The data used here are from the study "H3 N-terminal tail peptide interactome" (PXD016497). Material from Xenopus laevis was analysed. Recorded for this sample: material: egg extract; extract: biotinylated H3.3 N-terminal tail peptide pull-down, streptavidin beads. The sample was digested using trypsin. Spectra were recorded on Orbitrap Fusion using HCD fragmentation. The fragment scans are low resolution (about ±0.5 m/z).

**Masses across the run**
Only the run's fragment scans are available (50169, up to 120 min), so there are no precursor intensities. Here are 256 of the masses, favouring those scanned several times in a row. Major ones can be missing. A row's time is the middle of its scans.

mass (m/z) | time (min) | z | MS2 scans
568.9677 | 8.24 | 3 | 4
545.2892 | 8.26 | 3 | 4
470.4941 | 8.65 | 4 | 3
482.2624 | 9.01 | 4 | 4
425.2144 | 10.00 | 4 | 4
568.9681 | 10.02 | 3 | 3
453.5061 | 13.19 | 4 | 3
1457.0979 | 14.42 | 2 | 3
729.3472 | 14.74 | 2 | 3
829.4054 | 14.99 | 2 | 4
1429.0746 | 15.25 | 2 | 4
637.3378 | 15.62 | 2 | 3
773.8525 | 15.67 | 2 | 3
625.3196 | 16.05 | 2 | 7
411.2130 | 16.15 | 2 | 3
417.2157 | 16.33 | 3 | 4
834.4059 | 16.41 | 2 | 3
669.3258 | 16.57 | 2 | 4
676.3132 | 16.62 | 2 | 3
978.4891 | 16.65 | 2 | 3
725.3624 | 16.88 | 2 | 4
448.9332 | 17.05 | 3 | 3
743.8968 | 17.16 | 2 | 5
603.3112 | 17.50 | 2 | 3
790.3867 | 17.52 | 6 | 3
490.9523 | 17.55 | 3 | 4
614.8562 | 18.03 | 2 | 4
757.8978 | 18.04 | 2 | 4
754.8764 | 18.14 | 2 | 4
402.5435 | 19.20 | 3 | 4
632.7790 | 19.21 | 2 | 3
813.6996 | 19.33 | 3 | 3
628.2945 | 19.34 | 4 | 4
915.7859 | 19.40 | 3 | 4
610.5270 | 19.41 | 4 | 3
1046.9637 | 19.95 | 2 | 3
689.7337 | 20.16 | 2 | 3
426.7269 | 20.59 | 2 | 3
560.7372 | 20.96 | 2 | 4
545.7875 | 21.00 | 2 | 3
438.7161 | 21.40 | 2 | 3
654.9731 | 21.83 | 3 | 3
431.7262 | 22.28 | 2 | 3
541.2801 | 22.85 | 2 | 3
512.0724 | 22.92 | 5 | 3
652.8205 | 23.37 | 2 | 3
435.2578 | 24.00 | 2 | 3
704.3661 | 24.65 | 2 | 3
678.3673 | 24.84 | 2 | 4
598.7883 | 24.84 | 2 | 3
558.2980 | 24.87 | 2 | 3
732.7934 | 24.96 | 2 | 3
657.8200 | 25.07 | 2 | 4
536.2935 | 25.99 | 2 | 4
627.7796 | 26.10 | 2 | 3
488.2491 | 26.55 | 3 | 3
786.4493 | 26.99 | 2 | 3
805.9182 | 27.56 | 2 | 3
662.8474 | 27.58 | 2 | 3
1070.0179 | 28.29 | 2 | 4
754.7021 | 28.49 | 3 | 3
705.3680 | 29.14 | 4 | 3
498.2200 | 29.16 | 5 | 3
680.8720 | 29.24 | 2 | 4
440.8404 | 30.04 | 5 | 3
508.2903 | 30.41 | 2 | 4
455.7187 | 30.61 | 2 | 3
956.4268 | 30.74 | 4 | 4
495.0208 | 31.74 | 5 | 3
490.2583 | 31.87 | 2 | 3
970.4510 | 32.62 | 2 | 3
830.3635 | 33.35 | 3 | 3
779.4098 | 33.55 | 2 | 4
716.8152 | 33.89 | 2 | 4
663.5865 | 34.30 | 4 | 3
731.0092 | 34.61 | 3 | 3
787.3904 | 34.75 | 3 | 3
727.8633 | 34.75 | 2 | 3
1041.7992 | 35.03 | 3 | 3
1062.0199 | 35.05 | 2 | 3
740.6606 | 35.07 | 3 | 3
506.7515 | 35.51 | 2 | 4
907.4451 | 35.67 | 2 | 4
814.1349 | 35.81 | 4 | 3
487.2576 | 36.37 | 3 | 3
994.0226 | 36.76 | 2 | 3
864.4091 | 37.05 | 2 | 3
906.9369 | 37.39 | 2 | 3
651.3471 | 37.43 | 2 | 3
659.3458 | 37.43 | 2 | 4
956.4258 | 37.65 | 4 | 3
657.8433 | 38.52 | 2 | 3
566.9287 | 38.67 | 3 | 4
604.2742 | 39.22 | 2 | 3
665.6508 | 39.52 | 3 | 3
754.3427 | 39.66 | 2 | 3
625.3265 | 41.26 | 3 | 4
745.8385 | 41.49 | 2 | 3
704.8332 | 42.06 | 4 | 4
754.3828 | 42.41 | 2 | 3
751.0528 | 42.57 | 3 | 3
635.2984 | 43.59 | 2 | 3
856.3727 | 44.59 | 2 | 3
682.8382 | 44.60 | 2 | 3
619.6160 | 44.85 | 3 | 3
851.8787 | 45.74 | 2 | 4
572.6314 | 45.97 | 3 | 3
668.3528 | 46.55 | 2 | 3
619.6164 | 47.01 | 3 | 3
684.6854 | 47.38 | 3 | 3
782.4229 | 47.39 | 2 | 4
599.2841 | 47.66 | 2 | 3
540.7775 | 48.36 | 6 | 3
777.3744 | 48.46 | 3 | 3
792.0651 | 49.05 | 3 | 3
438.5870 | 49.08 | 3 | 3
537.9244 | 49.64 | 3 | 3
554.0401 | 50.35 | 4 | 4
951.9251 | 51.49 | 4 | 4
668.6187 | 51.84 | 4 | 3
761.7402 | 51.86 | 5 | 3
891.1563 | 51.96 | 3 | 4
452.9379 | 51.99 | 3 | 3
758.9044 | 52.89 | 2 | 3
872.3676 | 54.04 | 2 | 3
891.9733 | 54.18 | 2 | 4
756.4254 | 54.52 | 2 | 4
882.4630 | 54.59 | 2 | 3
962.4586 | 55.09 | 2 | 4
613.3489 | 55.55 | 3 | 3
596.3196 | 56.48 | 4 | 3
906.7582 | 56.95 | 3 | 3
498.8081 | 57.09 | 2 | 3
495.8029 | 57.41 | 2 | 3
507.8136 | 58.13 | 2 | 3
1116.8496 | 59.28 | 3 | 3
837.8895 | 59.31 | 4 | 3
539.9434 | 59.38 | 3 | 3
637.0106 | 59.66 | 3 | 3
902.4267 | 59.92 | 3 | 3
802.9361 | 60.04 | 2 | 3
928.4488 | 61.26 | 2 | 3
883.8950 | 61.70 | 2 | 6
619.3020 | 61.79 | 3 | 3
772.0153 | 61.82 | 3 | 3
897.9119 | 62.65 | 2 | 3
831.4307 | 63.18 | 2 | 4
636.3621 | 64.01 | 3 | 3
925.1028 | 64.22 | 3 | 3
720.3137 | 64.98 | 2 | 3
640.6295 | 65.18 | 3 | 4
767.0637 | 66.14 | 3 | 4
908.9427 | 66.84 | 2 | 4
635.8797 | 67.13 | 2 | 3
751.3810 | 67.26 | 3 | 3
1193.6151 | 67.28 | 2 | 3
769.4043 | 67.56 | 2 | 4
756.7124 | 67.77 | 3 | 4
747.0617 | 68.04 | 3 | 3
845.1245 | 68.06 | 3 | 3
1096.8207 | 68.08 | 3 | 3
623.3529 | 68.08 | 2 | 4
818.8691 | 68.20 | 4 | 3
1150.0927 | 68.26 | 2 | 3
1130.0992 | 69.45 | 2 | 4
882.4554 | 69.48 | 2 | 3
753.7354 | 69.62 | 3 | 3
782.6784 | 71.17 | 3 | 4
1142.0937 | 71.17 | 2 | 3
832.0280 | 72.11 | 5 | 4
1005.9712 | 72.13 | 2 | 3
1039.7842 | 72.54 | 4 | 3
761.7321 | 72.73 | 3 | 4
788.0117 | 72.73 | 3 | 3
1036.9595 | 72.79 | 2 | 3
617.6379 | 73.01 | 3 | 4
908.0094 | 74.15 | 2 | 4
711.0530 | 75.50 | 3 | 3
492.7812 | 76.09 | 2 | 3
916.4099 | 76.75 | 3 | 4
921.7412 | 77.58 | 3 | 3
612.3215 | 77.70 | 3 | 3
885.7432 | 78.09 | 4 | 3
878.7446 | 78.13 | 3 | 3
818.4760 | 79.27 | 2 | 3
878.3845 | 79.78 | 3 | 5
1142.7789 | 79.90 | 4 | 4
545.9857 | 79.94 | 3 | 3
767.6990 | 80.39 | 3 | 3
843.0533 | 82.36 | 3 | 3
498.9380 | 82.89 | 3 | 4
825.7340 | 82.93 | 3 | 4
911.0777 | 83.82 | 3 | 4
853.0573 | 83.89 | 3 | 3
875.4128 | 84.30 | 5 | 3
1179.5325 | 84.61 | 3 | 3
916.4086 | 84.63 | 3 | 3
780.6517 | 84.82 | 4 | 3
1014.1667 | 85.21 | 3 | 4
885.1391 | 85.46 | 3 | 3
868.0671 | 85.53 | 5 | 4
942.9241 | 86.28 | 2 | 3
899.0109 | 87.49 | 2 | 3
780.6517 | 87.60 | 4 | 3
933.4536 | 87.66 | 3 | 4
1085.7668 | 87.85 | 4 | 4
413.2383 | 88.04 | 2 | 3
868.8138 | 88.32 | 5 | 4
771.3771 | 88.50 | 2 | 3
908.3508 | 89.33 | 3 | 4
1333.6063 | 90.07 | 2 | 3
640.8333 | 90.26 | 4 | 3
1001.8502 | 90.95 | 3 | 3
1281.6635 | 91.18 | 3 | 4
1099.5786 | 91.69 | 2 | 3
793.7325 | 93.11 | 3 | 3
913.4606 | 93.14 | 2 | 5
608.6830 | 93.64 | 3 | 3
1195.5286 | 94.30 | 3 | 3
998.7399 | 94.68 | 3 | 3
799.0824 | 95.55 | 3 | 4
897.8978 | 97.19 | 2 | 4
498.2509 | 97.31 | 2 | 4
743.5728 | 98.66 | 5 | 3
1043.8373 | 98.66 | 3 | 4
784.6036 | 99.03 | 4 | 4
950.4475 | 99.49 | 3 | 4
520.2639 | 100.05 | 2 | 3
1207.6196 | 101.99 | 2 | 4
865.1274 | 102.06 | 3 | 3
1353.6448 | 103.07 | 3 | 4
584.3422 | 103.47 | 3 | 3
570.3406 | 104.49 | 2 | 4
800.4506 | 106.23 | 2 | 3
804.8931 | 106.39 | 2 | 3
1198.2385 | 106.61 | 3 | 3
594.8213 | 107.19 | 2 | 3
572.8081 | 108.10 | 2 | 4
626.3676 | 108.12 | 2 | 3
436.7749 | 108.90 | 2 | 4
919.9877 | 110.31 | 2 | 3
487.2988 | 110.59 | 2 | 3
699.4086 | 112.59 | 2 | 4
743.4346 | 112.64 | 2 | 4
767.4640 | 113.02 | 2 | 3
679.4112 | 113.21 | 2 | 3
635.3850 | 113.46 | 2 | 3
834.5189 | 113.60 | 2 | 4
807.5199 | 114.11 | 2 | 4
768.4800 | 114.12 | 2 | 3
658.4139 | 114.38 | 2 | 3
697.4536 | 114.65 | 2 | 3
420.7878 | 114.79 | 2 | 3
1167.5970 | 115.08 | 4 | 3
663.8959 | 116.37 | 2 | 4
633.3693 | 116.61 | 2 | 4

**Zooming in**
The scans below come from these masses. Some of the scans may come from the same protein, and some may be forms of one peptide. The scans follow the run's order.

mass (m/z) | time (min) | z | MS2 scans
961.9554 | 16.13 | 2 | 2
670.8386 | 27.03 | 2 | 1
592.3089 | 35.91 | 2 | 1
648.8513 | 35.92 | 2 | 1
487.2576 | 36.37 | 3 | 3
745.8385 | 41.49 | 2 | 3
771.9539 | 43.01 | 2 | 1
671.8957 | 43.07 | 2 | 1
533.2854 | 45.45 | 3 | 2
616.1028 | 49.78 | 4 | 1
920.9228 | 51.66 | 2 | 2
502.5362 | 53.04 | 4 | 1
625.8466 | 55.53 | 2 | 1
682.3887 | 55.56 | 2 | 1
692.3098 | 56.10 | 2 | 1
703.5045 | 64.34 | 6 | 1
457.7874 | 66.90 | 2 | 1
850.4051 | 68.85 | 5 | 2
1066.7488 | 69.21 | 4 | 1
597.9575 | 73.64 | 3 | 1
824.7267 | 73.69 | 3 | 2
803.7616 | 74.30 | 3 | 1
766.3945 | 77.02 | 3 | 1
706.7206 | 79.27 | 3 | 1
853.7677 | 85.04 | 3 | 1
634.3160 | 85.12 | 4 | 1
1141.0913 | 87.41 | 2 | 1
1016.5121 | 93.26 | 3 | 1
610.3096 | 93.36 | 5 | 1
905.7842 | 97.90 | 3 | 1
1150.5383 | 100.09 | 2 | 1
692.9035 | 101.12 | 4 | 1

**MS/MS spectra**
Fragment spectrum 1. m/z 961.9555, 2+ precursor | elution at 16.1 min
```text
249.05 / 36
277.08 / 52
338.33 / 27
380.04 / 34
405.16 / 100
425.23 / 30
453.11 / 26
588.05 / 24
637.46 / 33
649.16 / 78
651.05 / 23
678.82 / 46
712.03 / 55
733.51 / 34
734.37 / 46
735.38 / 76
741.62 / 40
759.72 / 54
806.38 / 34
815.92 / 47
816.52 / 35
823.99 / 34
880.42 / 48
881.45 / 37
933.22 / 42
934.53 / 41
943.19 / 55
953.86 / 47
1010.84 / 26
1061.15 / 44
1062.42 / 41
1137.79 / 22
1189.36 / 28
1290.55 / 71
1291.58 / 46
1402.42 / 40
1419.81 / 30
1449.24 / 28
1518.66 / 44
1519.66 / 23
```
Peptide matches: {"YLQVETQFQHSHYDK": "99%"}
Protein: acetyl-CoA carboxylase (LOC108715603, A0A1L8HZX3)
Labelled peaks: a2 249.05 | b2 277.08 | b3 405.16 | y3 425.23 | y5 649.16 | b6 734.37 | y12^2 759.72 | y13^2 823.99 | y14^2 880.42 | precursor-NH3^2 953.86 | y9 1189.36 | y10 1290.55 | y10 isotope 1291.58 | y12 1518.66 | y12 isotope 1519.66

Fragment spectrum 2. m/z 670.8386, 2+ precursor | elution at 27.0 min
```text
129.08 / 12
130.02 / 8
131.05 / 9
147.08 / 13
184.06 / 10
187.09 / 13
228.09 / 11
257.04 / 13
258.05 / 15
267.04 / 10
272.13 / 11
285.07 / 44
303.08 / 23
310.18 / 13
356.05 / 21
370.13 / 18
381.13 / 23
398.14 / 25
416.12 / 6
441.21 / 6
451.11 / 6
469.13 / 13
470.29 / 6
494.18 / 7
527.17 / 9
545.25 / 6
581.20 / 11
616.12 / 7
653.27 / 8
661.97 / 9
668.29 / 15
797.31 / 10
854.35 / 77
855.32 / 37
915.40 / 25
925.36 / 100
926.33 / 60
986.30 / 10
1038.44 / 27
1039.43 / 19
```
Peptide matches: {"GSGTIAGESSLAYK": "99%"}
Protein: acetyl-CoA carboxylase (LOC108715603, A0A1L8HZX3)
Labelled peaks: y1-H2O 129.08 | y1 147.08 | b3-H2O 184.06 | b4-H2O 285.07 | b4 303.08 | y2 310.18 | y3 381.13 | b5-H2O 398.14 | b5 416.12 | b6-H2O 469.13 | y4 494.18 | y5 581.20 | precursor-H2O^2 661.97 | y6 668.29 | y7 797.31 | y8 854.35 | y8 isotope 855.32 | y9 925.36 | y9 isotope 926.33 | y10 1038.44 | y10 isotope 1039.43

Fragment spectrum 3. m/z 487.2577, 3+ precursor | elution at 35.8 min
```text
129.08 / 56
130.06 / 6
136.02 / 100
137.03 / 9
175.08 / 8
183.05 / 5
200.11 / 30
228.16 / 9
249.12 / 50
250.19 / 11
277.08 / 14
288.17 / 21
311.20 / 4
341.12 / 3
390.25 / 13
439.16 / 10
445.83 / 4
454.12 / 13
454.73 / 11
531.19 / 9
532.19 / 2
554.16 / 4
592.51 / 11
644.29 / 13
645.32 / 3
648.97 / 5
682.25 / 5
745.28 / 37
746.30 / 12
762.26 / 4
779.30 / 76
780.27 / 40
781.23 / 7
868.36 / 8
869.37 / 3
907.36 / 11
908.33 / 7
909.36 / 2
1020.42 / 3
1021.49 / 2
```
Peptide matches: {"YLYLKPQDYTR": "99%"}
Protein: acetyl-CoA carboxylase (LOC108715603, A0A1L8HZX3)
Labelled peaks: Y immonium 136.02 | y1 175.08 | a2 249.12 | b2 277.08 | y6^2 390.25 | y3 439.16 | y7^2 454.73 | y4 554.16 | y9^2 592.51 | y10^2 648.97 | y5 682.25 | y6-NH3 762.26 | y6 779.30 | y6 isotope 780.27 | y7 907.36 | y7 isotope 908.33 | y8 1020.42 | b8 1021.49

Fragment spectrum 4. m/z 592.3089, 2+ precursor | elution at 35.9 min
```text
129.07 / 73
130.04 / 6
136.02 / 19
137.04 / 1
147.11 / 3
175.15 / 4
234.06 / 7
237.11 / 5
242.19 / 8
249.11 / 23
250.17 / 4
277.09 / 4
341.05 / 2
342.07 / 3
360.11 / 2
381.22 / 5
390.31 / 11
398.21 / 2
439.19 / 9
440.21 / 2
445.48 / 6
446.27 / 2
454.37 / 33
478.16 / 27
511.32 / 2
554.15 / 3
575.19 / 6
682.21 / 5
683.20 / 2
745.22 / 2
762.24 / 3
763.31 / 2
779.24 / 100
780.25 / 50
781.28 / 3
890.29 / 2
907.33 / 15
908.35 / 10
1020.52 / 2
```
Compared with scan 3, the neutral mass is about 276.15 Da lighter. Shared peaks include that scan's y1, y3, y4, y5, y6, y6^2, y7 and y7^2. Moved by the same mass: that scan's b8 to 745.22 (b6 here).
Peptide matches: {"YLKPQDYTR": "99%"}
Protein: acetyl-CoA carboxylase (LOC108715603, A0A1L8HZX3)
Labelled peaks: y1 175.15 | a2 249.11 | b2 277.09 | y6-H2O^2 381.22 | y6^2 390.31 | y3 439.19 | y3 isotope 440.21 | y7^2 454.37 | y4 554.15 | y5 682.21 | y5 isotope 683.20 | b6 745.22 | y6-NH3 762.24 | y6-NH3 isotope 763.31 | y6 779.24 | y6 isotope 780.25 | y7 907.33

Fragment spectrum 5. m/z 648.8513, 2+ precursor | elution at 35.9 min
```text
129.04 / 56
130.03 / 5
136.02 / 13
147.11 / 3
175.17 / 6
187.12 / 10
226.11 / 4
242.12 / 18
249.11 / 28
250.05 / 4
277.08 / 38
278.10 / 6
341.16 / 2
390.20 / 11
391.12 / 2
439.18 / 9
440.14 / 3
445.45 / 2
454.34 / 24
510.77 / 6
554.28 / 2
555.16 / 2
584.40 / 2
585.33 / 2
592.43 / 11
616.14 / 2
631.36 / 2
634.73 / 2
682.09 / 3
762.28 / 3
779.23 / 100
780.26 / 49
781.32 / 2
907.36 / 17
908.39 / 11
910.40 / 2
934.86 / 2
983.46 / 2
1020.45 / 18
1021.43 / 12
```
Against scan 4, this peptide measures about 113.08 Da heavier. The peaks in common include that scan's y1, y3, y4, y5, y6, y7 and y7^2.
Peptide matches: {"LYLKPQDYTR": "99%"}
Protein: acetyl-CoA carboxylase (LOC108715603, A0A1L8HZX3)
Labelled peaks: Y immonium 136.02 | y1 175.17 | a2 249.11 | b2 277.08 | b3 or y6^2 390.20 | y3 439.18 | y3 isotope 440.14 | y7^2 454.34 | y8^2 510.77 | y4 554.28 | y9^2 592.43 | y5 682.09 | y6-NH3 762.28 | y6 779.23 | y6 isotope 780.26 | y7 907.36 | y7 isotope 908.39 | y8 1020.45

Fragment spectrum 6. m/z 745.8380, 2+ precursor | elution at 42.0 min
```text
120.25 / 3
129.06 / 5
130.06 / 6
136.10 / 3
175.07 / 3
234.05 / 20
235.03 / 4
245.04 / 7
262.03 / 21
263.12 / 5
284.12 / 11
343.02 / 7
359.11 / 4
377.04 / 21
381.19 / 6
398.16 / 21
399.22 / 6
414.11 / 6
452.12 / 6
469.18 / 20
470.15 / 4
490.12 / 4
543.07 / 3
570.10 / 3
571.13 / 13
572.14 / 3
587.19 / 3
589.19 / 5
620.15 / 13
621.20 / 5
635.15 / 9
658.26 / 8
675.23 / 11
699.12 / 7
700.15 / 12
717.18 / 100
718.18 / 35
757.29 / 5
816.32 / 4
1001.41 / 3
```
Peptide matches: {"NFDLNAVPC[Trioxidation]ANHK": "90%"}
Protein: acetyl-CoA carboxylase (LOC108715603, A0A1L8HZX3)
Labelled peaks: y1-H2O 129.06 | y1-NH3 130.06 | a2 234.05 | b2-NH3 245.04 | b2 262.03 | y2 284.12 | b3 377.04 | y3-NH3 381.19 | y3 398.16 | y3 isotope 399.22 | y4-NH3 452.12 | y4 469.18 | y4 isotope 470.15 | b4 490.12 | b5-NH3 587.19 | y5 620.15 | y5 isotope 621.20 | b6-NH3 658.26 | b6 675.23 | y6-NH3 700.15 | y6 717.18 | y6 isotope 718.18 | b7-NH3 757.29 | y7 816.32 | y9 1001.41

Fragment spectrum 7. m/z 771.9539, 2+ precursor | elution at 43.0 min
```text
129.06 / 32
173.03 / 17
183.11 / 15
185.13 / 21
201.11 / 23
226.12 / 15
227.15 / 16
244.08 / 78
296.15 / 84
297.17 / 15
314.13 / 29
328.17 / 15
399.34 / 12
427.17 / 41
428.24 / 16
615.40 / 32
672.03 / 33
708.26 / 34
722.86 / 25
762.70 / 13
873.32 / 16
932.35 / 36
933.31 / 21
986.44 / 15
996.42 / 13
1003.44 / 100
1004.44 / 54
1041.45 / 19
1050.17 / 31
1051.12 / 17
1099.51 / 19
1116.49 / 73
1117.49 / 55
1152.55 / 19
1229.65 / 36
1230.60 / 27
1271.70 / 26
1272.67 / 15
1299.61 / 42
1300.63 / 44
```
Peptide matches: {"VTILIAQQREFPK": "99%"}
Protein: acetyl-CoA carboxylase (LOC108715603, A0A1L8HZX3)
Labelled peaks: y1-H2O 129.06 | a2 173.03 | b2-H2O 183.11 | b2 201.11 | y2-H2O 226.12 | y2-NH3 227.15 | y2 244.08 | b3-H2O 296.15 | b3 314.13 | a4 399.34 | b4 427.17 | b4 isotope 428.24 | y10^2 615.40 | y11^2 672.03 | y12^2 722.86 | precursor-H2O^2 762.70 | y7 932.35 | y7 isotope 933.31 | y8-NH3 986.44 | y8 1003.44 | y8 isotope 1004.44 | y9-NH3 1099.51 | y9 1116.49 | y9 isotope 1117.49 | b10 1152.55 | y10 1229.65 | y10 isotope 1230.60 | a11 1271.70 | b11 1299.61

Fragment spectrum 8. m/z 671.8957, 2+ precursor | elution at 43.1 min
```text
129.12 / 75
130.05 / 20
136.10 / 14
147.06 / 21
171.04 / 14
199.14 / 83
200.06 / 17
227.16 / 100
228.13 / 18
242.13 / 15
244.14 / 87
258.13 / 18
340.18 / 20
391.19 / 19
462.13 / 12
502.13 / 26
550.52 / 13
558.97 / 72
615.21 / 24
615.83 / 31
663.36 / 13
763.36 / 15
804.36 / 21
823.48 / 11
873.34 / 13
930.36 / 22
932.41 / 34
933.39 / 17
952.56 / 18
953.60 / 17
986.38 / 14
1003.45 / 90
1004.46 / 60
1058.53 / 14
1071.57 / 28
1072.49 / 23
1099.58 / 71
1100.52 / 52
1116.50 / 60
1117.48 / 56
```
Relative to scan 7, the neutral mass is about 200.12 Da lighter. Recurring here: that scan's y2, y7, y8, y9 and y10^2. Moved by the same mass: that scan's b4 to 227.16 (b2 here), b10 to 952.56 (b8 here), b11 to 1099.58 (b9 here).
Peptide matches: {"ILIAQQREFPK": "99%"}
Protein: acetyl-CoA carboxylase (LOC108715603, A0A1L8HZX3)
Labelled peaks: y1-H2O 129.12 | y1 147.06 | a2 199.14 | b2 227.16 | y2 244.14 | b3 340.18 | y3 391.19 | y8^2 or y4-H2O 502.13 | y9^2 558.97 | y10^2 615.83 | y6 804.36 | b7 823.48 | y7 932.41 | y7 isotope 933.39 | b8 952.56 | y8-NH3 986.38 | y8 1003.45 | y8 isotope 1004.46 | a9 1071.57 | b9 1099.58 | b9 isotope 1100.52 | y9 1116.50

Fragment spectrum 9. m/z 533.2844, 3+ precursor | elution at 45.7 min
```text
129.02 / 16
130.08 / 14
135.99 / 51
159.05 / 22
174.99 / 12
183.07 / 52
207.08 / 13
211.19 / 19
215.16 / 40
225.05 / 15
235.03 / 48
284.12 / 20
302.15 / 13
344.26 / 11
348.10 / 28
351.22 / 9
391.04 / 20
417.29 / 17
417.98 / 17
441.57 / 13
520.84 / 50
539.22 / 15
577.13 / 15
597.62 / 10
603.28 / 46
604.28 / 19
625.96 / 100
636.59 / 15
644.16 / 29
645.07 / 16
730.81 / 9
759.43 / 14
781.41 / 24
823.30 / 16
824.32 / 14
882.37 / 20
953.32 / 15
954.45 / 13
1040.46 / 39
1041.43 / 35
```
Peptide matches: {"M[Oxidation]SLPISATHLEINR": "99%"}
Protein: acetyl-CoA carboxylase (LOC108715603, A0A1L8HZX3)
Labelled peaks: y1 174.99 | a2 207.08 | b2 235.03 | b3 348.10 | y7^2 441.57 | y9^2 520.84 | y10^2 577.13 | y11^2 625.96 | y5 644.16 | y5 isotope 645.07 | y6 781.41 | y7 882.37 | y8 953.32 | y9 1040.46

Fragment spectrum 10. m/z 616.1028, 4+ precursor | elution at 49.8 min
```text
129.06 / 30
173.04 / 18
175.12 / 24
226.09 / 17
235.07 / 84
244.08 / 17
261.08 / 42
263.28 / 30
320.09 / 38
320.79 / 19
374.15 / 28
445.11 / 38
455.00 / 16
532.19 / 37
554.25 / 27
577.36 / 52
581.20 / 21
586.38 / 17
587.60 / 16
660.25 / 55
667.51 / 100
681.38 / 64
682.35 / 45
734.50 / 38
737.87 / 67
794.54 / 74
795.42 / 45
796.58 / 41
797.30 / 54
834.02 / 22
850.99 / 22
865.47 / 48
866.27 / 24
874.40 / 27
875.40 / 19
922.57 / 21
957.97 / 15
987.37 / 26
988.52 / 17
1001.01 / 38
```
Peptide matches: {"LGQRVIQVENSHIILTGASALNK": "99%"}
Protein: acetyl-CoA carboxylase (LOC108715603, A0A1L8HZX3)
Labelled peaks: y1-H2O 129.06 | y2-NH3 244.08 | y2 261.08 | y3 374.15 | y4 445.11 | y5 532.19 | b5 554.25 | y7 660.25 | b12^2 681.38 | b21^3 734.50 | b13^2 737.87 | b14^2 794.54 | y16^2 834.02 | b15^2 850.99 | y9 874.40 | y9 isotope 875.40 | y10 987.37 | y10 isotope 988.52

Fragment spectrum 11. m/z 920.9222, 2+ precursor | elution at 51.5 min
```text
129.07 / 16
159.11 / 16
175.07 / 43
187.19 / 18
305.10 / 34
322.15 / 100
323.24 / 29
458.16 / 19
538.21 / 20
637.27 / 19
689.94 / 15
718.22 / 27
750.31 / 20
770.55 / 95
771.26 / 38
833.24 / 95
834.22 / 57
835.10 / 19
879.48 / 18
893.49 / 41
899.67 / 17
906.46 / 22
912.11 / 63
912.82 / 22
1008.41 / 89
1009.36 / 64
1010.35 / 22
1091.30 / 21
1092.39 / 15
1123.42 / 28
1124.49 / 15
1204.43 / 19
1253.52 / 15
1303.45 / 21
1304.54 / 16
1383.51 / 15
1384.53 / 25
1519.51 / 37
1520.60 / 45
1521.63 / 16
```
Peptide matches: {"SVDRMEDEELVSEFR": "99%"}
Protein: acetyl-CoA carboxylase (LOC108715603, A0A1L8HZX3)
Labelled peaks: a2 159.11 | y1 175.07 | b2 187.19 | y2-NH3 305.10 | y2 322.15 | b4 458.16 | y4 538.21 | y5 637.27 | b6 718.22 | y6 750.31 | y12^2 770.55 | b7 833.24 | b7 isotope 834.22 | y7 879.48 | precursor-H2O^2 912.11 | precursor-NH3^2 912.82 | y8 1008.41 | y8 isotope 1009.36 | b9 1091.30 | b9 isotope 1092.39 | y9 1123.42 | y9 isotope 1124.49 | b10 1204.43 | b11 1303.45 | b11 isotope 1304.54 | y11 1383.51 | b13 1519.51

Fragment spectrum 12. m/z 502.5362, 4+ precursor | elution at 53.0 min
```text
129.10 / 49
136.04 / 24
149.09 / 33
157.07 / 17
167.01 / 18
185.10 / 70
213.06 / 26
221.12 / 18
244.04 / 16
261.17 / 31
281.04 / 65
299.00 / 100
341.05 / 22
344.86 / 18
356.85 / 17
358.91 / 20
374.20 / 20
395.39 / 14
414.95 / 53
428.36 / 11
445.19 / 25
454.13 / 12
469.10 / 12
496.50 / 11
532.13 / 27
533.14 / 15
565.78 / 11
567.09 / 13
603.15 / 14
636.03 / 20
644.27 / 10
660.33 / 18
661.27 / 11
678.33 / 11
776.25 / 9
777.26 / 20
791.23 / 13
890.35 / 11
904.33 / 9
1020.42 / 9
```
Against scan 10, the neutral mass is about 454.27 Da lighter. Shared peaks include that scan's y2, y3, y4, y5 and y7. Shifted by that mass, divided by the ion's charge: scan 10's b12^2 to 454.13 (b8^2 here), b14^2 to 567.09 (b10^2 here).
Peptide matches: {"VIQVENSHIILTGASALNK": "99%"}
Protein: acetyl-CoA carboxylase (LOC108715603, A0A1L8HZX3)
Labelled peaks: y1-H2O 129.10 | a2 185.10 | b2 213.06 | y2-NH3 244.04 | y2 261.17 | b3 341.05 | y3 374.20 | y4 445.19 | b8^2 454.13 | y5 532.13 | b10^2 567.09 | y6 603.15 | y7 660.33 | b8-NH3 890.35 | b9 1020.42

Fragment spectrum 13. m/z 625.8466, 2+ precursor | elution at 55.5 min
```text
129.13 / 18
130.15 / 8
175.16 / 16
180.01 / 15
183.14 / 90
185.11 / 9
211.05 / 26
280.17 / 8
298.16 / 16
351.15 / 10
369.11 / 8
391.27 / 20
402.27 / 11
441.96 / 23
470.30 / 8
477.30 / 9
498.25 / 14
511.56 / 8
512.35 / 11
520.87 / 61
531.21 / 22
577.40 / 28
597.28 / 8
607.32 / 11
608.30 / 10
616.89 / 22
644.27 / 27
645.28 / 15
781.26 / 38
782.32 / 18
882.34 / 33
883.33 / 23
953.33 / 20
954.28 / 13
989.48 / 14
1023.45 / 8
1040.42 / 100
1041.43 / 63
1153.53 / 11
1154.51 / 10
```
Against scan 9, the neutral mass is about 347.15 Da lighter. The peaks in common include scan 9's y5, y6, y7, y7^2, y8, y9, y9^2 and y10^2.
Peptide matches: {"PISATHLEINR": "99%"}
Protein: acetyl-CoA carboxylase (LOC108715603, A0A1L8HZX3)
Labelled peaks: y1 175.16 | a2 183.14 | b2 211.05 | b3-H2O 280.17 | b3 298.16 | b4-H2O 351.15 | b4 369.11 | y6^2 391.27 | y3 402.27 | y7^2 441.96 | b5 470.30 | y8^2 477.30 | y9^2 520.87 | y4 531.21 | y10^2 577.40 | b6 607.32 | precursor-H2O^2 616.89 | y5 644.27 | y5 isotope 645.28 | y6 781.26 | y6 isotope 782.32 | y7 882.34 | y7 isotope 883.33 | y8 953.33 | y8 isotope 954.28 | y9-NH3 1023.45 | y9 1040.42 | y9 isotope 1041.43 | y10 1153.53 | y10 isotope 1154.51

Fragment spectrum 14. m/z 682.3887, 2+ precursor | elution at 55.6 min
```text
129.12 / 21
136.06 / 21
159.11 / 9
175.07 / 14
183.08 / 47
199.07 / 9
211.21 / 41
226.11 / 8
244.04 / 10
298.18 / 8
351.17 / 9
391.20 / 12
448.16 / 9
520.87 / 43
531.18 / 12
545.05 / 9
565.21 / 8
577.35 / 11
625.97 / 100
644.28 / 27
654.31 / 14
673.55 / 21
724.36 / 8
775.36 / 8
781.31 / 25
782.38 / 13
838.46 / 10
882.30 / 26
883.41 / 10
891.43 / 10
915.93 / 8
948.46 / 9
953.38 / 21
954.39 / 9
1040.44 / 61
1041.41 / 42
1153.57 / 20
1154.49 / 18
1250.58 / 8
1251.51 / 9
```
Against scan 13, the neutral mass is about 113.08 Da heavier. Shared peaks include scan 13's y6, y6^2, y7, y8, y9, y9^2, y10 and y10^2.
Peptide matches: {"LPISATHLEINR": "99%"}
Protein: acetyl-CoA carboxylase (LOC108715603, A0A1L8HZX3)
Labelled peaks: y1 175.07 | a2 183.08 | b2 211.21 | y6^2 391.20 | y9^2 520.87 | y4 531.18 | b6-H2O 565.21 | y10^2 577.35 | y11^2 625.97 | y5 644.28 | precursor-H2O^2 673.55 | y6 781.31 | y6 isotope 782.38 | y7 882.30 | y7 isotope 883.41 | y8 953.38 | y8 isotope 954.39 | y9 1040.44 | y9 isotope 1041.41 | y10 1153.57 | y10 isotope 1154.49 | y11 1250.58

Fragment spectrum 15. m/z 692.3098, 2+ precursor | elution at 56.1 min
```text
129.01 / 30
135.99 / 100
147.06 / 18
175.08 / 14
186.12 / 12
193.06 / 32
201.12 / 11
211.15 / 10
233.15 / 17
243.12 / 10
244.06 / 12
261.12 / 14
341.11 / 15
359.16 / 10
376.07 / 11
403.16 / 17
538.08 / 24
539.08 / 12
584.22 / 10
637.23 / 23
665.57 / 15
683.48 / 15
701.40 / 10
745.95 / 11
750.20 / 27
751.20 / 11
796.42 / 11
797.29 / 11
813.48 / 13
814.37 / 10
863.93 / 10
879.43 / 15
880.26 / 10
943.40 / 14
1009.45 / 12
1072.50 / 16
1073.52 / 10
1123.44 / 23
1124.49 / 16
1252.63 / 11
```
Compared with scan 11, the neutral mass is about 457.22 Da lighter. Recurring here: scan 11's y1, y4, y5, y6, y7 and y9. Shifted by that mass: scan 11's b6 to 261.12 (b2 here), b7 to 376.07 (b3 here).
Peptide matches: {"MEDEELVSEFR": "99%"}
Protein: acetyl-CoA carboxylase (LOC108715603, A0A1L8HZX3)
Labelled peaks: y1 175.08 | a2 233.15 | b2-H2O 243.12 | b2 261.12 | b3 376.07 | y4 538.08 | y5 637.23 | precursor-H2O^2 683.48 | y6 750.20 | y6 isotope 751.20 | y7 879.43 | y7 isotope 880.26 | y9 1123.44 | y9 isotope 1124.49 | y10 1252.63

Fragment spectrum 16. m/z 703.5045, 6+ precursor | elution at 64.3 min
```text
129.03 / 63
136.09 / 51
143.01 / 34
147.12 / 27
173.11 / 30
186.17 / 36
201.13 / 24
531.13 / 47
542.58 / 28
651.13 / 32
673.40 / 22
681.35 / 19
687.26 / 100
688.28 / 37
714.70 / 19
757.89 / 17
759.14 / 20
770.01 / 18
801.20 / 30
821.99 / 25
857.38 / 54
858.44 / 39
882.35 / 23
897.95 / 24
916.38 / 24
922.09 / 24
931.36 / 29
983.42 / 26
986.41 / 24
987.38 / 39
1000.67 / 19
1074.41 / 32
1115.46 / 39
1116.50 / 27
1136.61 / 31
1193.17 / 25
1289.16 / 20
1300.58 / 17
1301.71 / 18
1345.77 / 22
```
Peptide matches: {"ISSMNSAHCEHVEDEGESRYVLTDIIGKEEGIGVENLR": "90%"}
Protein: acetyl-CoA carboxylase (LOC108715603, A0A1L8HZX3)
Labelled peaks: Y immonium 136.09 | a2 173.11 | b2 201.13 | y4 531.13 | y6 687.26 | y6 isotope 688.28 | y8 857.38 | b9 or y25^3 931.36 | y9 986.41 | y10 1115.46 | y10 isotope 1116.50 | y12 1300.58 | y12 isotope 1301.71 | b24^2 1345.77

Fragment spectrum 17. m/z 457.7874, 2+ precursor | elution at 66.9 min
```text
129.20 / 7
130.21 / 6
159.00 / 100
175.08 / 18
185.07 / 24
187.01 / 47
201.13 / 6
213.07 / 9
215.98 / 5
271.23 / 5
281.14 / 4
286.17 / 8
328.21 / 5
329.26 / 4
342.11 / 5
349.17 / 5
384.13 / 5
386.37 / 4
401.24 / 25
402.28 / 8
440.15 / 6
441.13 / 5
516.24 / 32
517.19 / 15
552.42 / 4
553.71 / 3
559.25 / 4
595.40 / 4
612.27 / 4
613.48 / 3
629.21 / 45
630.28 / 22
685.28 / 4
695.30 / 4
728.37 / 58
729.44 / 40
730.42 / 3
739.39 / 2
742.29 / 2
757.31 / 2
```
Peptide matches: {"SVVLDLLR": "99%"}
Protein: acetyl-CoA carboxylase (LOC108715603, A0A1L8HZX3)
Labelled peaks: a2 159.00 | y1 175.08 | b2 187.01 | b3 286.17 | y3-NH3 384.13 | y3 401.24 | y3 isotope 402.28 | y4 516.24 | y5-NH3 612.27 | y5 629.21 | y5 isotope 630.28 | y6 728.37

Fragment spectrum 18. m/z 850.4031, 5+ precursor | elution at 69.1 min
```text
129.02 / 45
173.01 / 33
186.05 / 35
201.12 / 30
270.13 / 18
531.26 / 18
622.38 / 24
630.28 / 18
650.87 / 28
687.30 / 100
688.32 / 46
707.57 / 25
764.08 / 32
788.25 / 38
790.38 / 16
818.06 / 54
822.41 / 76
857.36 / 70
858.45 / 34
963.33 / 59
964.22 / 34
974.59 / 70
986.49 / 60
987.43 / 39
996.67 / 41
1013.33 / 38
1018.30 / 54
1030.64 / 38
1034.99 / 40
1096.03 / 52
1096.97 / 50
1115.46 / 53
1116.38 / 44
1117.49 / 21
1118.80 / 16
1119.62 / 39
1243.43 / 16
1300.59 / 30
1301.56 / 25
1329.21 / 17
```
Peptide matches: {"ISSM[Oxidation]NSAH[Oxidation]CEHVEDEGESRYVLTDIIGKEEGIGVENLR": "15%", "ISSM[Oxidation]NSAHCEH[Oxidation]VEDEGESRYVLTDIIGKEEGIGVENLR": "15%"}
Protein: acetyl-CoA carboxylase (LOC108715603, A0A1L8HZX3), if the peptide is right
Labelled peaks, assuming the first: a2 173.01 | b2 201.12 | b3-H2O or y2-H2O 270.13 | y4 531.26 | y11^2 622.38 | y5 630.28 | y12^2 650.87 | y6 687.30 | y6 isotope 688.32 | y13^2 707.57 | y14^2 764.08 | y8 857.36 | y8 isotope 858.45 | b9 963.33 | b9 isotope 964.22 | y9 986.49 | y9 isotope 987.43 | y29^3 1096.03 | y10 1115.46 | y10 isotope 1116.38 | y11 1243.43 | y12 1300.59 | y12 isotope 1301.56

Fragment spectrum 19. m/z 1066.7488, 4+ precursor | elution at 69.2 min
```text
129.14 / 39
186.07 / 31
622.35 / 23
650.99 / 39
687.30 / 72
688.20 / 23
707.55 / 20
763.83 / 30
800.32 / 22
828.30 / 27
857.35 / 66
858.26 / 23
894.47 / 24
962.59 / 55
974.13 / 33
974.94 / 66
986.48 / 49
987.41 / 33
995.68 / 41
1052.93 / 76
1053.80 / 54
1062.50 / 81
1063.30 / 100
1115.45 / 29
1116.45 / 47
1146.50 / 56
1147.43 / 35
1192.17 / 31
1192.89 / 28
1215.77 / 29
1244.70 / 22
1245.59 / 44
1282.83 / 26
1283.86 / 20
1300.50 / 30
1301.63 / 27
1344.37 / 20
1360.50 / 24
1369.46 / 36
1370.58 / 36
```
Peptide matches: {"ISSMNSAHC[Trioxidation]EHVEDEGESRYVLTDIIGKEEGIGVENLR": "30%"}
Protein: acetyl-CoA carboxylase (LOC108715603, A0A1L8HZX3), if the peptide is right
Labelled peaks: y11^2 622.35 | y12^2 650.99 | y6 687.30 | y6 isotope 688.20 | y13^2 707.55 | y14^2 763.83 | y7 or a8 800.32 | b8 828.30 | y8 857.35 | y8 isotope 858.26 | y26^3 974.13 | y9 986.48 | y9 isotope 987.41 | b18^2 995.68 | y28^3 1052.93 | precursor-H2O^4 1062.50 | y10 1115.45 | y30^3 or b20-H2O^2 1146.50 | y31^3 1192.17 | y32^3 1215.77 | y33^3 1244.70 | y22^2 1245.59 | y12 1300.50 | y12 isotope 1301.63 | b12 1344.37 | b24-H2O^2 1360.50 | b24^2 1369.46

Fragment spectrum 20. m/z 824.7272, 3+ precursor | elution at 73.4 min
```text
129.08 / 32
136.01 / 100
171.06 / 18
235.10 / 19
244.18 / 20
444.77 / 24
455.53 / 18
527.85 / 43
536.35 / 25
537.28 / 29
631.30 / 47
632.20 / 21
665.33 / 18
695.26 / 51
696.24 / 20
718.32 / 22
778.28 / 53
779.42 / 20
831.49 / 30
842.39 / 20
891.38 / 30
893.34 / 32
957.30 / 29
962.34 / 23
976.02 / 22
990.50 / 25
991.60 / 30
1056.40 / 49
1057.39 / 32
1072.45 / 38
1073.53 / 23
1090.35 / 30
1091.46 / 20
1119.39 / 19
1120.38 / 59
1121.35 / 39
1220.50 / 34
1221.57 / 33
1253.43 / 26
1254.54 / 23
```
Peptide matches: {"RFQAQSLGTTYVYDFPEM[Oxidation]FR": "99%"}
Protein: acetyl-CoA carboxylase (LOC108715603, A0A1L8HZX3)
Labelled peaks: a1 129.08 | Y immonium 136.01 | y3^2 235.10 | b8^2 444.77 | b5 631.30 | b5 isotope 632.20 | y5 695.26 | y5 isotope 696.24 | b6 718.32 | b7 831.49 | y6 842.39 | y7 957.30 | b10 1090.35 | b10 isotope 1091.46 | y8 1120.38 | y8 isotope 1121.35 | b11 1253.43 | b11 isotope 1254.54

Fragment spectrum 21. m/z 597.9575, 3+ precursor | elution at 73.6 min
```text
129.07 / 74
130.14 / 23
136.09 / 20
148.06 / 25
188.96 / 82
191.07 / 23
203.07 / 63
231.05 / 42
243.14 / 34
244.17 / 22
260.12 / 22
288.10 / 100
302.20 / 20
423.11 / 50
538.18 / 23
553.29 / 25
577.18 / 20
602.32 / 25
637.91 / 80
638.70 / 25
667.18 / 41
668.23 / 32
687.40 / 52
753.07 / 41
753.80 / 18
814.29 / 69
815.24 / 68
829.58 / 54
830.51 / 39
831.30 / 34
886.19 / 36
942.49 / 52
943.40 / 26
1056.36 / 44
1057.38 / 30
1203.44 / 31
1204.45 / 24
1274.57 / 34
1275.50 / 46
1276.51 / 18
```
Peptide matches: {"MGVMVAFNKFEDFTR": "99%"}
Protein: acetyl-CoA carboxylase (LOC108715603, A0A1L8HZX3)
Labelled peaks: b2 188.96 | a3 260.12 | b3 288.10 | y3 423.11 | y4 538.18 | y9^2 602.32 | y10^2 637.91 | y5 667.18 | y11^2 687.40 | y12^2 753.07 | y6 814.29 | y7 942.49 | y7 isotope 943.40 | y8 1056.36 | y8 isotope 1057.38 | y9 1203.44 | y9 isotope 1204.45 | y10 1274.57

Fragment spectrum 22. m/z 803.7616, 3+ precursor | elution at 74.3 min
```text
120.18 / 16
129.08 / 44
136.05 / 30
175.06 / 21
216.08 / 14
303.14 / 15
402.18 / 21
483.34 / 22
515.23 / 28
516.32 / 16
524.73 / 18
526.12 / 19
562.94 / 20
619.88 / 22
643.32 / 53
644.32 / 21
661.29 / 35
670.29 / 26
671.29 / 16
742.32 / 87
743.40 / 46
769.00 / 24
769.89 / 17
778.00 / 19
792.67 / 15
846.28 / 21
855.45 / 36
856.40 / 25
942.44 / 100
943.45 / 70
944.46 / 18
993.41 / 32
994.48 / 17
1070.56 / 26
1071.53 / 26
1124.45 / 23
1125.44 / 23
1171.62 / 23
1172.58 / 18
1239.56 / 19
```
Peptide matches: {"KADREVFFMNTQSIVQLVQR": "99%"}
Protein: acetyl-CoA carboxylase (LOC108715603, A0A1L8HZX3)
Labelled peaks: y1 175.06 | y2 303.14 | y3 402.18 | y4 515.23 | b9^2 562.94 | b10^2 619.88 | y5 643.32 | y5 isotope 644.32 | b11-H2O^2 661.29 | b11^2 670.29 | y6 742.32 | y6 isotope 743.40 | b13-H2O^2 769.00 | b13^2 778.00 | b7 846.28 | y7 855.45 | y7 isotope 856.40 | y8 942.44 | y8 isotope 943.45 | b8 993.41 | b8 isotope 994.48 | y9 1070.56 | b9 1124.45 | y10 1171.62 | y10 isotope 1172.58

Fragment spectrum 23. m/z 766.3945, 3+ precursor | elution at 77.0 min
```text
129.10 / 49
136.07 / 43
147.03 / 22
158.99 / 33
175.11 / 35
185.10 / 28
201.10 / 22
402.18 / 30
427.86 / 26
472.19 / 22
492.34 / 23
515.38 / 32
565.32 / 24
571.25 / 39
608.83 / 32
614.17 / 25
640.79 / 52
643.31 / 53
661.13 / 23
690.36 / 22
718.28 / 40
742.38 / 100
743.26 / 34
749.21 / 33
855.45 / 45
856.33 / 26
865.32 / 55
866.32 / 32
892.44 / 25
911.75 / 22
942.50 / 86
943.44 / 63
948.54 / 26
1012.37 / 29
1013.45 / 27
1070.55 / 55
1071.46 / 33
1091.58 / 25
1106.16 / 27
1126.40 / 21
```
Against scan 22, the neutral mass is about 112.10 Da lighter. The peaks in common include that scan's y1, y3, y4, y5, y6, y7, y8 and y9. Moved by the same mass, divided by the ion's charge: scan 22's b9 to 1012.37 (b8 here), b11^2 to 614.17 (b10^2 here).
Peptide matches: {"ADREVFFM[Oxidation]NTQSIVQLVQR": "99%"}
Protein: acetyl-CoA carboxylase (LOC108715603, A0A1L8HZX3)
Labelled peaks: a2 158.99 | y1 175.11 | y3 402.18 | b4 472.19 | y4 515.38 | b5 571.25 | b10^2 614.17 | y5 643.31 | a6 690.36 | b6 718.28 | y6 742.38 | y6 isotope 743.26 | y7 855.45 | y7 isotope 856.33 | b7 865.32 | b7 isotope 866.32 | y8 942.50 | y8 isotope 943.44 | b16^2 948.54 | b8 1012.37 | y9 1070.55 | y9 isotope 1071.46 | b9 1126.40

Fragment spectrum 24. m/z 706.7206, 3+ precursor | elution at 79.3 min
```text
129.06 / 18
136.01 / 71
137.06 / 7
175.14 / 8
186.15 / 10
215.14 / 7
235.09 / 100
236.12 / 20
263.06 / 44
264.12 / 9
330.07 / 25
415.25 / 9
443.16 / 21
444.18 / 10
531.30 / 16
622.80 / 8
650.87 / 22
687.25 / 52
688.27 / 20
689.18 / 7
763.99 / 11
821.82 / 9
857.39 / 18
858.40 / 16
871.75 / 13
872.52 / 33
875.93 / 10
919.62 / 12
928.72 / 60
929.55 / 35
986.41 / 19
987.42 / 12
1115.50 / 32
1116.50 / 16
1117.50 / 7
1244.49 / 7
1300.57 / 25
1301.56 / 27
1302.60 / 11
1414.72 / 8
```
Against scan 16, this peptide measures about 2097.84 Da lighter. Shared peaks include that scan's y4, y6, y8, y9, y10 and y12.
Peptide matches: {"YVLTDIIGKEEGIGVENLR": "99%"}
Protein: acetyl-CoA carboxylase (LOC108715603, A0A1L8HZX3)
Labelled peaks: Y immonium 136.01 | y1 175.14 | a2 235.09 | b2 263.06 | y11^3 415.25 | y4 531.30 | y12^2 or b12-H2O^2 650.87 | y6 687.25 | y6 isotope 688.27 | y14^2 763.99 | y15^2 821.82 | y8 857.39 | y16^2 871.75 | y17-H2O^2 919.62 | y17^2 928.72 | y9 986.41 | y9 isotope 987.42 | y10 1115.50 | y10 isotope 1116.50 | b11-NH3 1244.49 | y12 1300.57 | b12-NH3 1301.56 | b12-NH3 isotope 1302.60

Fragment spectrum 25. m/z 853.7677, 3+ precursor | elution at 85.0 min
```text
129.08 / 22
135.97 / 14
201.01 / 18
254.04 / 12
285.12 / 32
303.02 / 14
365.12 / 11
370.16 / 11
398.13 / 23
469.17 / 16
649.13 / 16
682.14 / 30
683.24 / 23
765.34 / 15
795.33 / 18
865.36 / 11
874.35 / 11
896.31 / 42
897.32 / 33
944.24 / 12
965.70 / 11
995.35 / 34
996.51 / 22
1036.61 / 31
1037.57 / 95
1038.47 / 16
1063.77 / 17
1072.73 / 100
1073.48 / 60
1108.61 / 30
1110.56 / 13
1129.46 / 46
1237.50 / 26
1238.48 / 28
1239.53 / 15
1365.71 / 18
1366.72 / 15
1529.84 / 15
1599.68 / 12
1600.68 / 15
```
Against scan 2, this peptide measures about 1218.62 Da heavier. Shared peaks include that scan's b4. Moved by the same mass: scan 2's y1 to 1365.71 (y12 here), y3 to 1599.68 (y14 here).
Peptide matches: {"GSGTIAGESSLAYKEIVTISMVSCR": "99%"}
Protein: acetyl-CoA carboxylase (LOC108715603, A0A1L8HZX3)
Labelled peaks: Y immonium 135.97 | b4 303.02 | y3 365.12 | b5-H2O or y7^2 398.13 | b6-H2O 469.17 | y6 682.14 | y13^2 765.34 | y7 795.33 | b18-NH3^2 or b18-H2O^2 874.35 | y8 896.31 | y17^2 944.24 | y9 995.35 | y9 isotope 996.51 | y19^2 1036.61 | y20^2 1072.73 | y10 1108.61 | y21^2 1129.46 | y11 1237.50 | y12 1365.71 | y12 isotope 1366.72 | y14 1599.68

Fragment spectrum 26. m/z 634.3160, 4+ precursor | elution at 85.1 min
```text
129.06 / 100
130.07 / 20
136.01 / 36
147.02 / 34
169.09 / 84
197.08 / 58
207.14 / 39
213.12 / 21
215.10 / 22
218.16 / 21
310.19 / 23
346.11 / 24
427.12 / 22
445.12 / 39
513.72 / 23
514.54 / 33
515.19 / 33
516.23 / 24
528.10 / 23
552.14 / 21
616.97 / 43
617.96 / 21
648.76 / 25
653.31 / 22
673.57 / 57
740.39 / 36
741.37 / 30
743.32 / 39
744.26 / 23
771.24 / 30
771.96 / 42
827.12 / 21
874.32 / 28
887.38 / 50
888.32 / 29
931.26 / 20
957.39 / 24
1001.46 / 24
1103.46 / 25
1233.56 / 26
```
Peptide matches: {"EQYKPDMTPVLECIFSHAQVAK": "99%"}
Protein: acetyl-CoA carboxylase (LOC108715603, A0A1L8HZX3)
Labelled peaks: y1-H2O 129.06 | Y immonium 136.01 | y1 147.02 | y2 218.16 | y4-H2O 427.12 | y4 445.12 | y14^3 514.54 | y5 516.23 | y10^2 552.14 | y11^2 616.97 | y6 653.31 | y12^2 673.57 | y7 740.39 | b6-H2O 743.32 | y14^2 771.24 | b7-H2O 874.32 | y8 887.38 | y8 isotope 888.32 | b17-NH3^2 or b17-H2O^2 1001.46 | y10 1103.46

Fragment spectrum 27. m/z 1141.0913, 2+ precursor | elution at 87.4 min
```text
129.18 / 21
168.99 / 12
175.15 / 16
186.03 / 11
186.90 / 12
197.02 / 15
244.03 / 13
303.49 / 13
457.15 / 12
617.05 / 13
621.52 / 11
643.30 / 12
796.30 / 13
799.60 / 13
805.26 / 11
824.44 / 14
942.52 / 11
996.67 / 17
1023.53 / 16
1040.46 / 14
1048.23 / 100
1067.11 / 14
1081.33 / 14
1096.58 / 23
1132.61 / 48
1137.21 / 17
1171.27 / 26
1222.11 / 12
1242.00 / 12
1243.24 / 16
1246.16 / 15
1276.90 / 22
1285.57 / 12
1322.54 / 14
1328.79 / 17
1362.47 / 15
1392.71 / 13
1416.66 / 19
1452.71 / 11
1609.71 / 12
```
Against scan 23, this peptide measures about 15.99 Da lighter. The peaks in common include scan 23's y1, y5 and y8. Shifted by that mass: that scan's b8 to 996.67.
Peptide matches: {"ADREVFFMNTQSIVQLVQR": "90%"}
Protein: acetyl-CoA carboxylase (LOC108715603, A0A1L8HZX3)
Labelled peaks: b2-H2O 168.99 | y1 175.15 | b2 186.90 | y5 643.30 | y8 942.52 | b8 996.67 | y17^2 1048.23 | y18-H2O^2 1096.58 | y11 1285.57 | b11-NH3 1322.54 | y12 1416.66

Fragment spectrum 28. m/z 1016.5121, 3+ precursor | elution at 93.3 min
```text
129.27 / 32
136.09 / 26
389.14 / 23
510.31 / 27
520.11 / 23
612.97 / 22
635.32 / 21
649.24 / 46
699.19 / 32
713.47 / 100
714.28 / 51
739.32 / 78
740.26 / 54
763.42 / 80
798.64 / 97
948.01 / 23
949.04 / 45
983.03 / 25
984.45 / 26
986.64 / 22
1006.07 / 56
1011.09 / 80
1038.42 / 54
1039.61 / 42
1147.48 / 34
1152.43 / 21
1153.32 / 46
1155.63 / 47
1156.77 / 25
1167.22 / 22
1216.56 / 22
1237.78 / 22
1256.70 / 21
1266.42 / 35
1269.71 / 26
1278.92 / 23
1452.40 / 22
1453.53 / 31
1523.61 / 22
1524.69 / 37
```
Peptide matches: {"IGLAEELRHMFQVAWNNPSDPYKGFK": "90%"}
Protein: acetyl-CoA carboxylase (LOC108715603, A0A1L8HZX3)
Labelled peaks: Y immonium 136.09 | b9^2 510.31 | y9^2 520.11 | b11^2 649.24 | b12^2 713.47 | y6 739.32 | b14^2 798.64 | y9 1038.42 | y9 isotope 1039.61 | y10 1152.43 | y11 1266.42 | a11 1269.71 | y12 1452.40 | y13 1523.61 | b13 1524.69

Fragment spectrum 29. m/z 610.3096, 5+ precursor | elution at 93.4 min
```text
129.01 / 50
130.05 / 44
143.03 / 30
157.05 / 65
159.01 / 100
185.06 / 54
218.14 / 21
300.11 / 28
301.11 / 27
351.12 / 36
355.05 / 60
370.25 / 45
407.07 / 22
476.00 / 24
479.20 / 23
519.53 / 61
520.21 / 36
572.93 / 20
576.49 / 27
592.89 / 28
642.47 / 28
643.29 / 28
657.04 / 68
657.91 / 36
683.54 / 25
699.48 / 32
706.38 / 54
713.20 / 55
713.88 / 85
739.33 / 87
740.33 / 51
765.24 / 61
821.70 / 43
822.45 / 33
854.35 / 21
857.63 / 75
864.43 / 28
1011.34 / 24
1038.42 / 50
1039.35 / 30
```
Same neutral mass as scan 28, in a different charge state and at about the same time. Shared peaks include scan 28's b12^2, y6 and y9.
Peptide matches: {"IGLAEELRHMFQVAWNNPSDPYKGFK": "90%"}
Protein: acetyl-CoA carboxylase (LOC108715603, A0A1L8HZX3)
Labelled peaks: y1-H2O 129.01 | a2 143.03 | W immonium 159.01 | y3 351.12 | b4 355.05 | y6^2 370.25 | y4 479.20 | y5 642.47 | b12^2 713.20 | y6 739.33 | y6 isotope 740.33 | y7 854.35 | b8-H2O 864.43 | y9 1038.42 | y9 isotope 1039.35

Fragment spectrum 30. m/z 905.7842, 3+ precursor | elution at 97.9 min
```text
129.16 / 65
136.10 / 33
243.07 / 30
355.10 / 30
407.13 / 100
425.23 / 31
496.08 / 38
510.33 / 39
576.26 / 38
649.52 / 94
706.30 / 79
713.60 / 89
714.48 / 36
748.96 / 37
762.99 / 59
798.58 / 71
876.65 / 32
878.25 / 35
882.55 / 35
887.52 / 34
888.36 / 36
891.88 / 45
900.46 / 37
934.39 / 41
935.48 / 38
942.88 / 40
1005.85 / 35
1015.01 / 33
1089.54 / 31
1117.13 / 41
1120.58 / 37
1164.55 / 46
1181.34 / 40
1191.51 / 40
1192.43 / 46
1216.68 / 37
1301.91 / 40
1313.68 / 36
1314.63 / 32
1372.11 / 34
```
Relative to scan 29, the neutral mass is about 332.18 Da lighter. Recurring here: scan 29's b4 and b12^2. Moved by the same mass: scan 29's y6 to 407.13 (y3 here), y9 to 706.30 (y6 here).
Peptide matches: {"IGLAEELRHMFQVAWNNPSDPYK": "99%"}
Protein: acetyl-CoA carboxylase (LOC108715603, A0A1L8HZX3)
Labelled peaks: y1-H2O 129.16 | Y immonium 136.10 | b5^2 243.07 | b4 355.10 | y3 407.13 | b9^2 510.33 | b10^2 576.26 | b11^2 649.52 | y6 706.30 | b12^2 713.60 | b13^2 762.99 | b14^2 798.58 | b8 882.55 | b15^2 891.88 | y8 934.39 | b17^2 1005.85 | y9 1120.58 | y19^2 1181.34 | y10 1191.51 | y20^2 1216.68 | y22^2 1301.91

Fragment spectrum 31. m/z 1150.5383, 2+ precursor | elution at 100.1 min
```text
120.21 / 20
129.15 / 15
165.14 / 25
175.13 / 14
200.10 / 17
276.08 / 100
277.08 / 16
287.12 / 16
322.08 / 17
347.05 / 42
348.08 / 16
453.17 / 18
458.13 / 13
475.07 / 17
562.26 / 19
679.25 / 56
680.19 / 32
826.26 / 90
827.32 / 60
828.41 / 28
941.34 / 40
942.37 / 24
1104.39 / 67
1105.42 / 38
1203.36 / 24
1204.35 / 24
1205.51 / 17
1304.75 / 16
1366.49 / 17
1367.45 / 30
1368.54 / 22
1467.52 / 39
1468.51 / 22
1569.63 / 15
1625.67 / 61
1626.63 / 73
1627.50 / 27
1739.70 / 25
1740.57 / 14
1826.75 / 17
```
Peptide matches: {"FQAQSLGTTYVYDFPEMFR": "99%"}
Protein: acetyl-CoA carboxylase (LOC108715603, A0A1L8HZX3)
Labelled peaks: y1 175.13 | b2 276.08 | y2 322.08 | b3 347.05 | y3 453.17 | b4-NH3 458.13 | b4 475.07 | b5 562.26 | y5 679.25 | y5 isotope 680.19 | y6 826.26 | y6 isotope 827.32 | y7 941.34 | y7 isotope 942.37 | y8 1104.39 | y8 isotope 1105.42 | y9 1203.36 | y10 1366.49 | y11 1467.52 | y11 isotope 1468.51 | y13 1625.67 | y13 isotope 1626.63

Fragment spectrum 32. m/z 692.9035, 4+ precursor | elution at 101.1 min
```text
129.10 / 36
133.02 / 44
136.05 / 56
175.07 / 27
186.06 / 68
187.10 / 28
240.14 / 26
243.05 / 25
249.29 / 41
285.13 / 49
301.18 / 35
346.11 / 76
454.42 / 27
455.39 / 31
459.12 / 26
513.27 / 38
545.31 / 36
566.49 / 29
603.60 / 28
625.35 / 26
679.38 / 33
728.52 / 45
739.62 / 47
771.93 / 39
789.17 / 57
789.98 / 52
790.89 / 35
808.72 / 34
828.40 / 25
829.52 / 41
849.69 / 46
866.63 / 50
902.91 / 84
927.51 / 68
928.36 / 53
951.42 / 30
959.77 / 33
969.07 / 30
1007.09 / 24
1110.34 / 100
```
Peptide matches: {"GQVLPAATLLNIVDVELISERVKYK": "90%"}
Protein: acetyl-CoA carboxylase (LOC108715603, A0A1L8HZX3)
Labelled peaks: y1-H2O 129.10 | Y immonium 136.05 | b2 186.06 | b3 285.13 | y7^2 455.39 | b6 566.49 | b16-H2O^2 808.72 | y15^2 902.91 | y16^2 959.77 | y17-H2O^2 1007.09

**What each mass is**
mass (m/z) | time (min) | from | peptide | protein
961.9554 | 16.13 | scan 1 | YLQVETQFQHSHYDK | acetyl-CoA carboxylase (A0A1L8HZX3)
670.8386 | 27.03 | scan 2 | GSGTIAGESSLAYK | acetyl-CoA carboxylase (A0A1L8HZX3)
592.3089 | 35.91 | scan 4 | YLKPQDYTR | acetyl-CoA carboxylase (A0A1L8HZX3)
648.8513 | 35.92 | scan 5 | LYLKPQDYTR | acetyl-CoA carboxylase (A0A1L8HZX3)
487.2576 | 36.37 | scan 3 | YLYLKPQDYTR | acetyl-CoA carboxylase (A0A1L8HZX3)
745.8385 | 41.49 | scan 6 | NFDLNAVPC[Trioxidation]ANHK | acetyl-CoA carboxylase (A0A1L8HZX3)
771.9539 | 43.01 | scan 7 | VTILIAQQREFPK | acetyl-CoA carboxylase (A0A1L8HZX3)
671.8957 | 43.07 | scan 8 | ILIAQQREFPK | acetyl-CoA carboxylase (A0A1L8HZX3)
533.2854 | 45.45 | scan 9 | M[Oxidation]SLPISATHLEINR | acetyl-CoA carboxylase (A0A1L8HZX3)
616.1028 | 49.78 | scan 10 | LGQRVIQVENSHIILTGASALNK | acetyl-CoA carboxylase (A0A1L8HZX3)
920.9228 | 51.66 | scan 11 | SVDRMEDEELVSEFR | acetyl-CoA carboxylase (A0A1L8HZX3)
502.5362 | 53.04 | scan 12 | VIQVENSHIILTGASALNK | acetyl-CoA carboxylase (A0A1L8HZX3)
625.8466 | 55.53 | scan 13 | PISATHLEINR | acetyl-CoA carboxylase (A0A1L8HZX3)
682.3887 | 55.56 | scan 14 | LPISATHLEINR | acetyl-CoA carboxylase (A0A1L8HZX3)
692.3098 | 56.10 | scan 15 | MEDEELVSEFR | acetyl-CoA carboxylase (A0A1L8HZX3)
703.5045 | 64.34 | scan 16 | ISSMNSAHCEHVEDEGESRYVLTDIIGKEEGIGVENLR | acetyl-CoA carboxylase (A0A1L8HZX3)
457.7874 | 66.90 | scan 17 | SVVLDLLR | acetyl-CoA carboxylase (A0A1L8HZX3)
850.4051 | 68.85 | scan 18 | ISSM[Oxidation]NSAH[Oxidation]CEHVEDEGESRYVLTDIIGKEEGIGVENLR (only a guess) | acetyl-CoA carboxylase (A0A1L8HZX3), if the peptide is right
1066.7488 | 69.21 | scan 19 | ISSMNSAHC[Trioxidation]EHVEDEGESRYVLTDIIGKEEGIGVENLR (only a guess) | acetyl-CoA carboxylase (A0A1L8HZX3), if the peptide is right
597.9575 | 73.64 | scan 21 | MGVMVAFNKFEDFTR | acetyl-CoA carboxylase (A0A1L8HZX3)
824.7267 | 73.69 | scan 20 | RFQAQSLGTTYVYDFPEM[Oxidation]FR | acetyl-CoA carboxylase (A0A1L8HZX3)
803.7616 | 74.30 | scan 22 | KADREVFFMNTQSIVQLVQR | acetyl-CoA carboxylase (A0A1L8HZX3)
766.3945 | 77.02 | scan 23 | ADREVFFM[Oxidation]NTQSIVQLVQR | acetyl-CoA carboxylase (A0A1L8HZX3)
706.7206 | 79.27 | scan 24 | YVLTDIIGKEEGIGVENLR | acetyl-CoA carboxylase (A0A1L8HZX3)
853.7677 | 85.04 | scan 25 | GSGTIAGESSLAYKEIVTISMVSCR | acetyl-CoA carboxylase (A0A1L8HZX3)
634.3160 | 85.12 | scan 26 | EQYKPDMTPVLECIFSHAQVAK | acetyl-CoA carboxylase (A0A1L8HZX3)
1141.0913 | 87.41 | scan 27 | ADREVFFMNTQSIVQLVQR | acetyl-CoA carboxylase (A0A1L8HZX3)
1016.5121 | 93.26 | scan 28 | IGLAEELRHMFQVAWNNPSDPYKGFK | acetyl-CoA carboxylase (A0A1L8HZX3)
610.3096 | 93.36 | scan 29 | IGLAEELRHMFQVAWNNPSDPYKGFK | acetyl-CoA carboxylase (A0A1L8HZX3)
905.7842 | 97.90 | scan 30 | IGLAEELRHMFQVAWNNPSDPYK | acetyl-CoA carboxylase (A0A1L8HZX3)
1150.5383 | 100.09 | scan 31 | FQAQSLGTTYVYDFPEMFR | acetyl-CoA carboxylase (A0A1L8HZX3)
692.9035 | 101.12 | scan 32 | GQVLPAATLLNIVDVELISERVKYK | acetyl-CoA carboxylase (A0A1L8HZX3)

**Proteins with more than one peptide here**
- Scans 1, 2, 3, 4, 5, 6, 7, 8, 9, 10, 11, 12, 13, 14, 15, 16, 17, 20, 21, 22, 23, 24, 25, 26, 27, 28, 29, 30, 31 and 32: 28 peptides of acetyl-CoA carboxylase (LOC108715603, A0A1L8HZX3). These scans cover residues 761-785, 1058-1077, 1088-1095, 1097-1111, 1118-1139, 1303-1316, 1334-1348, 1397-1411, 1429-1441, 1475-1487, 1674-1693, 1803-1902 and 1913-1935 of its 2426 residues. Scans 18 and 19 may belong here too.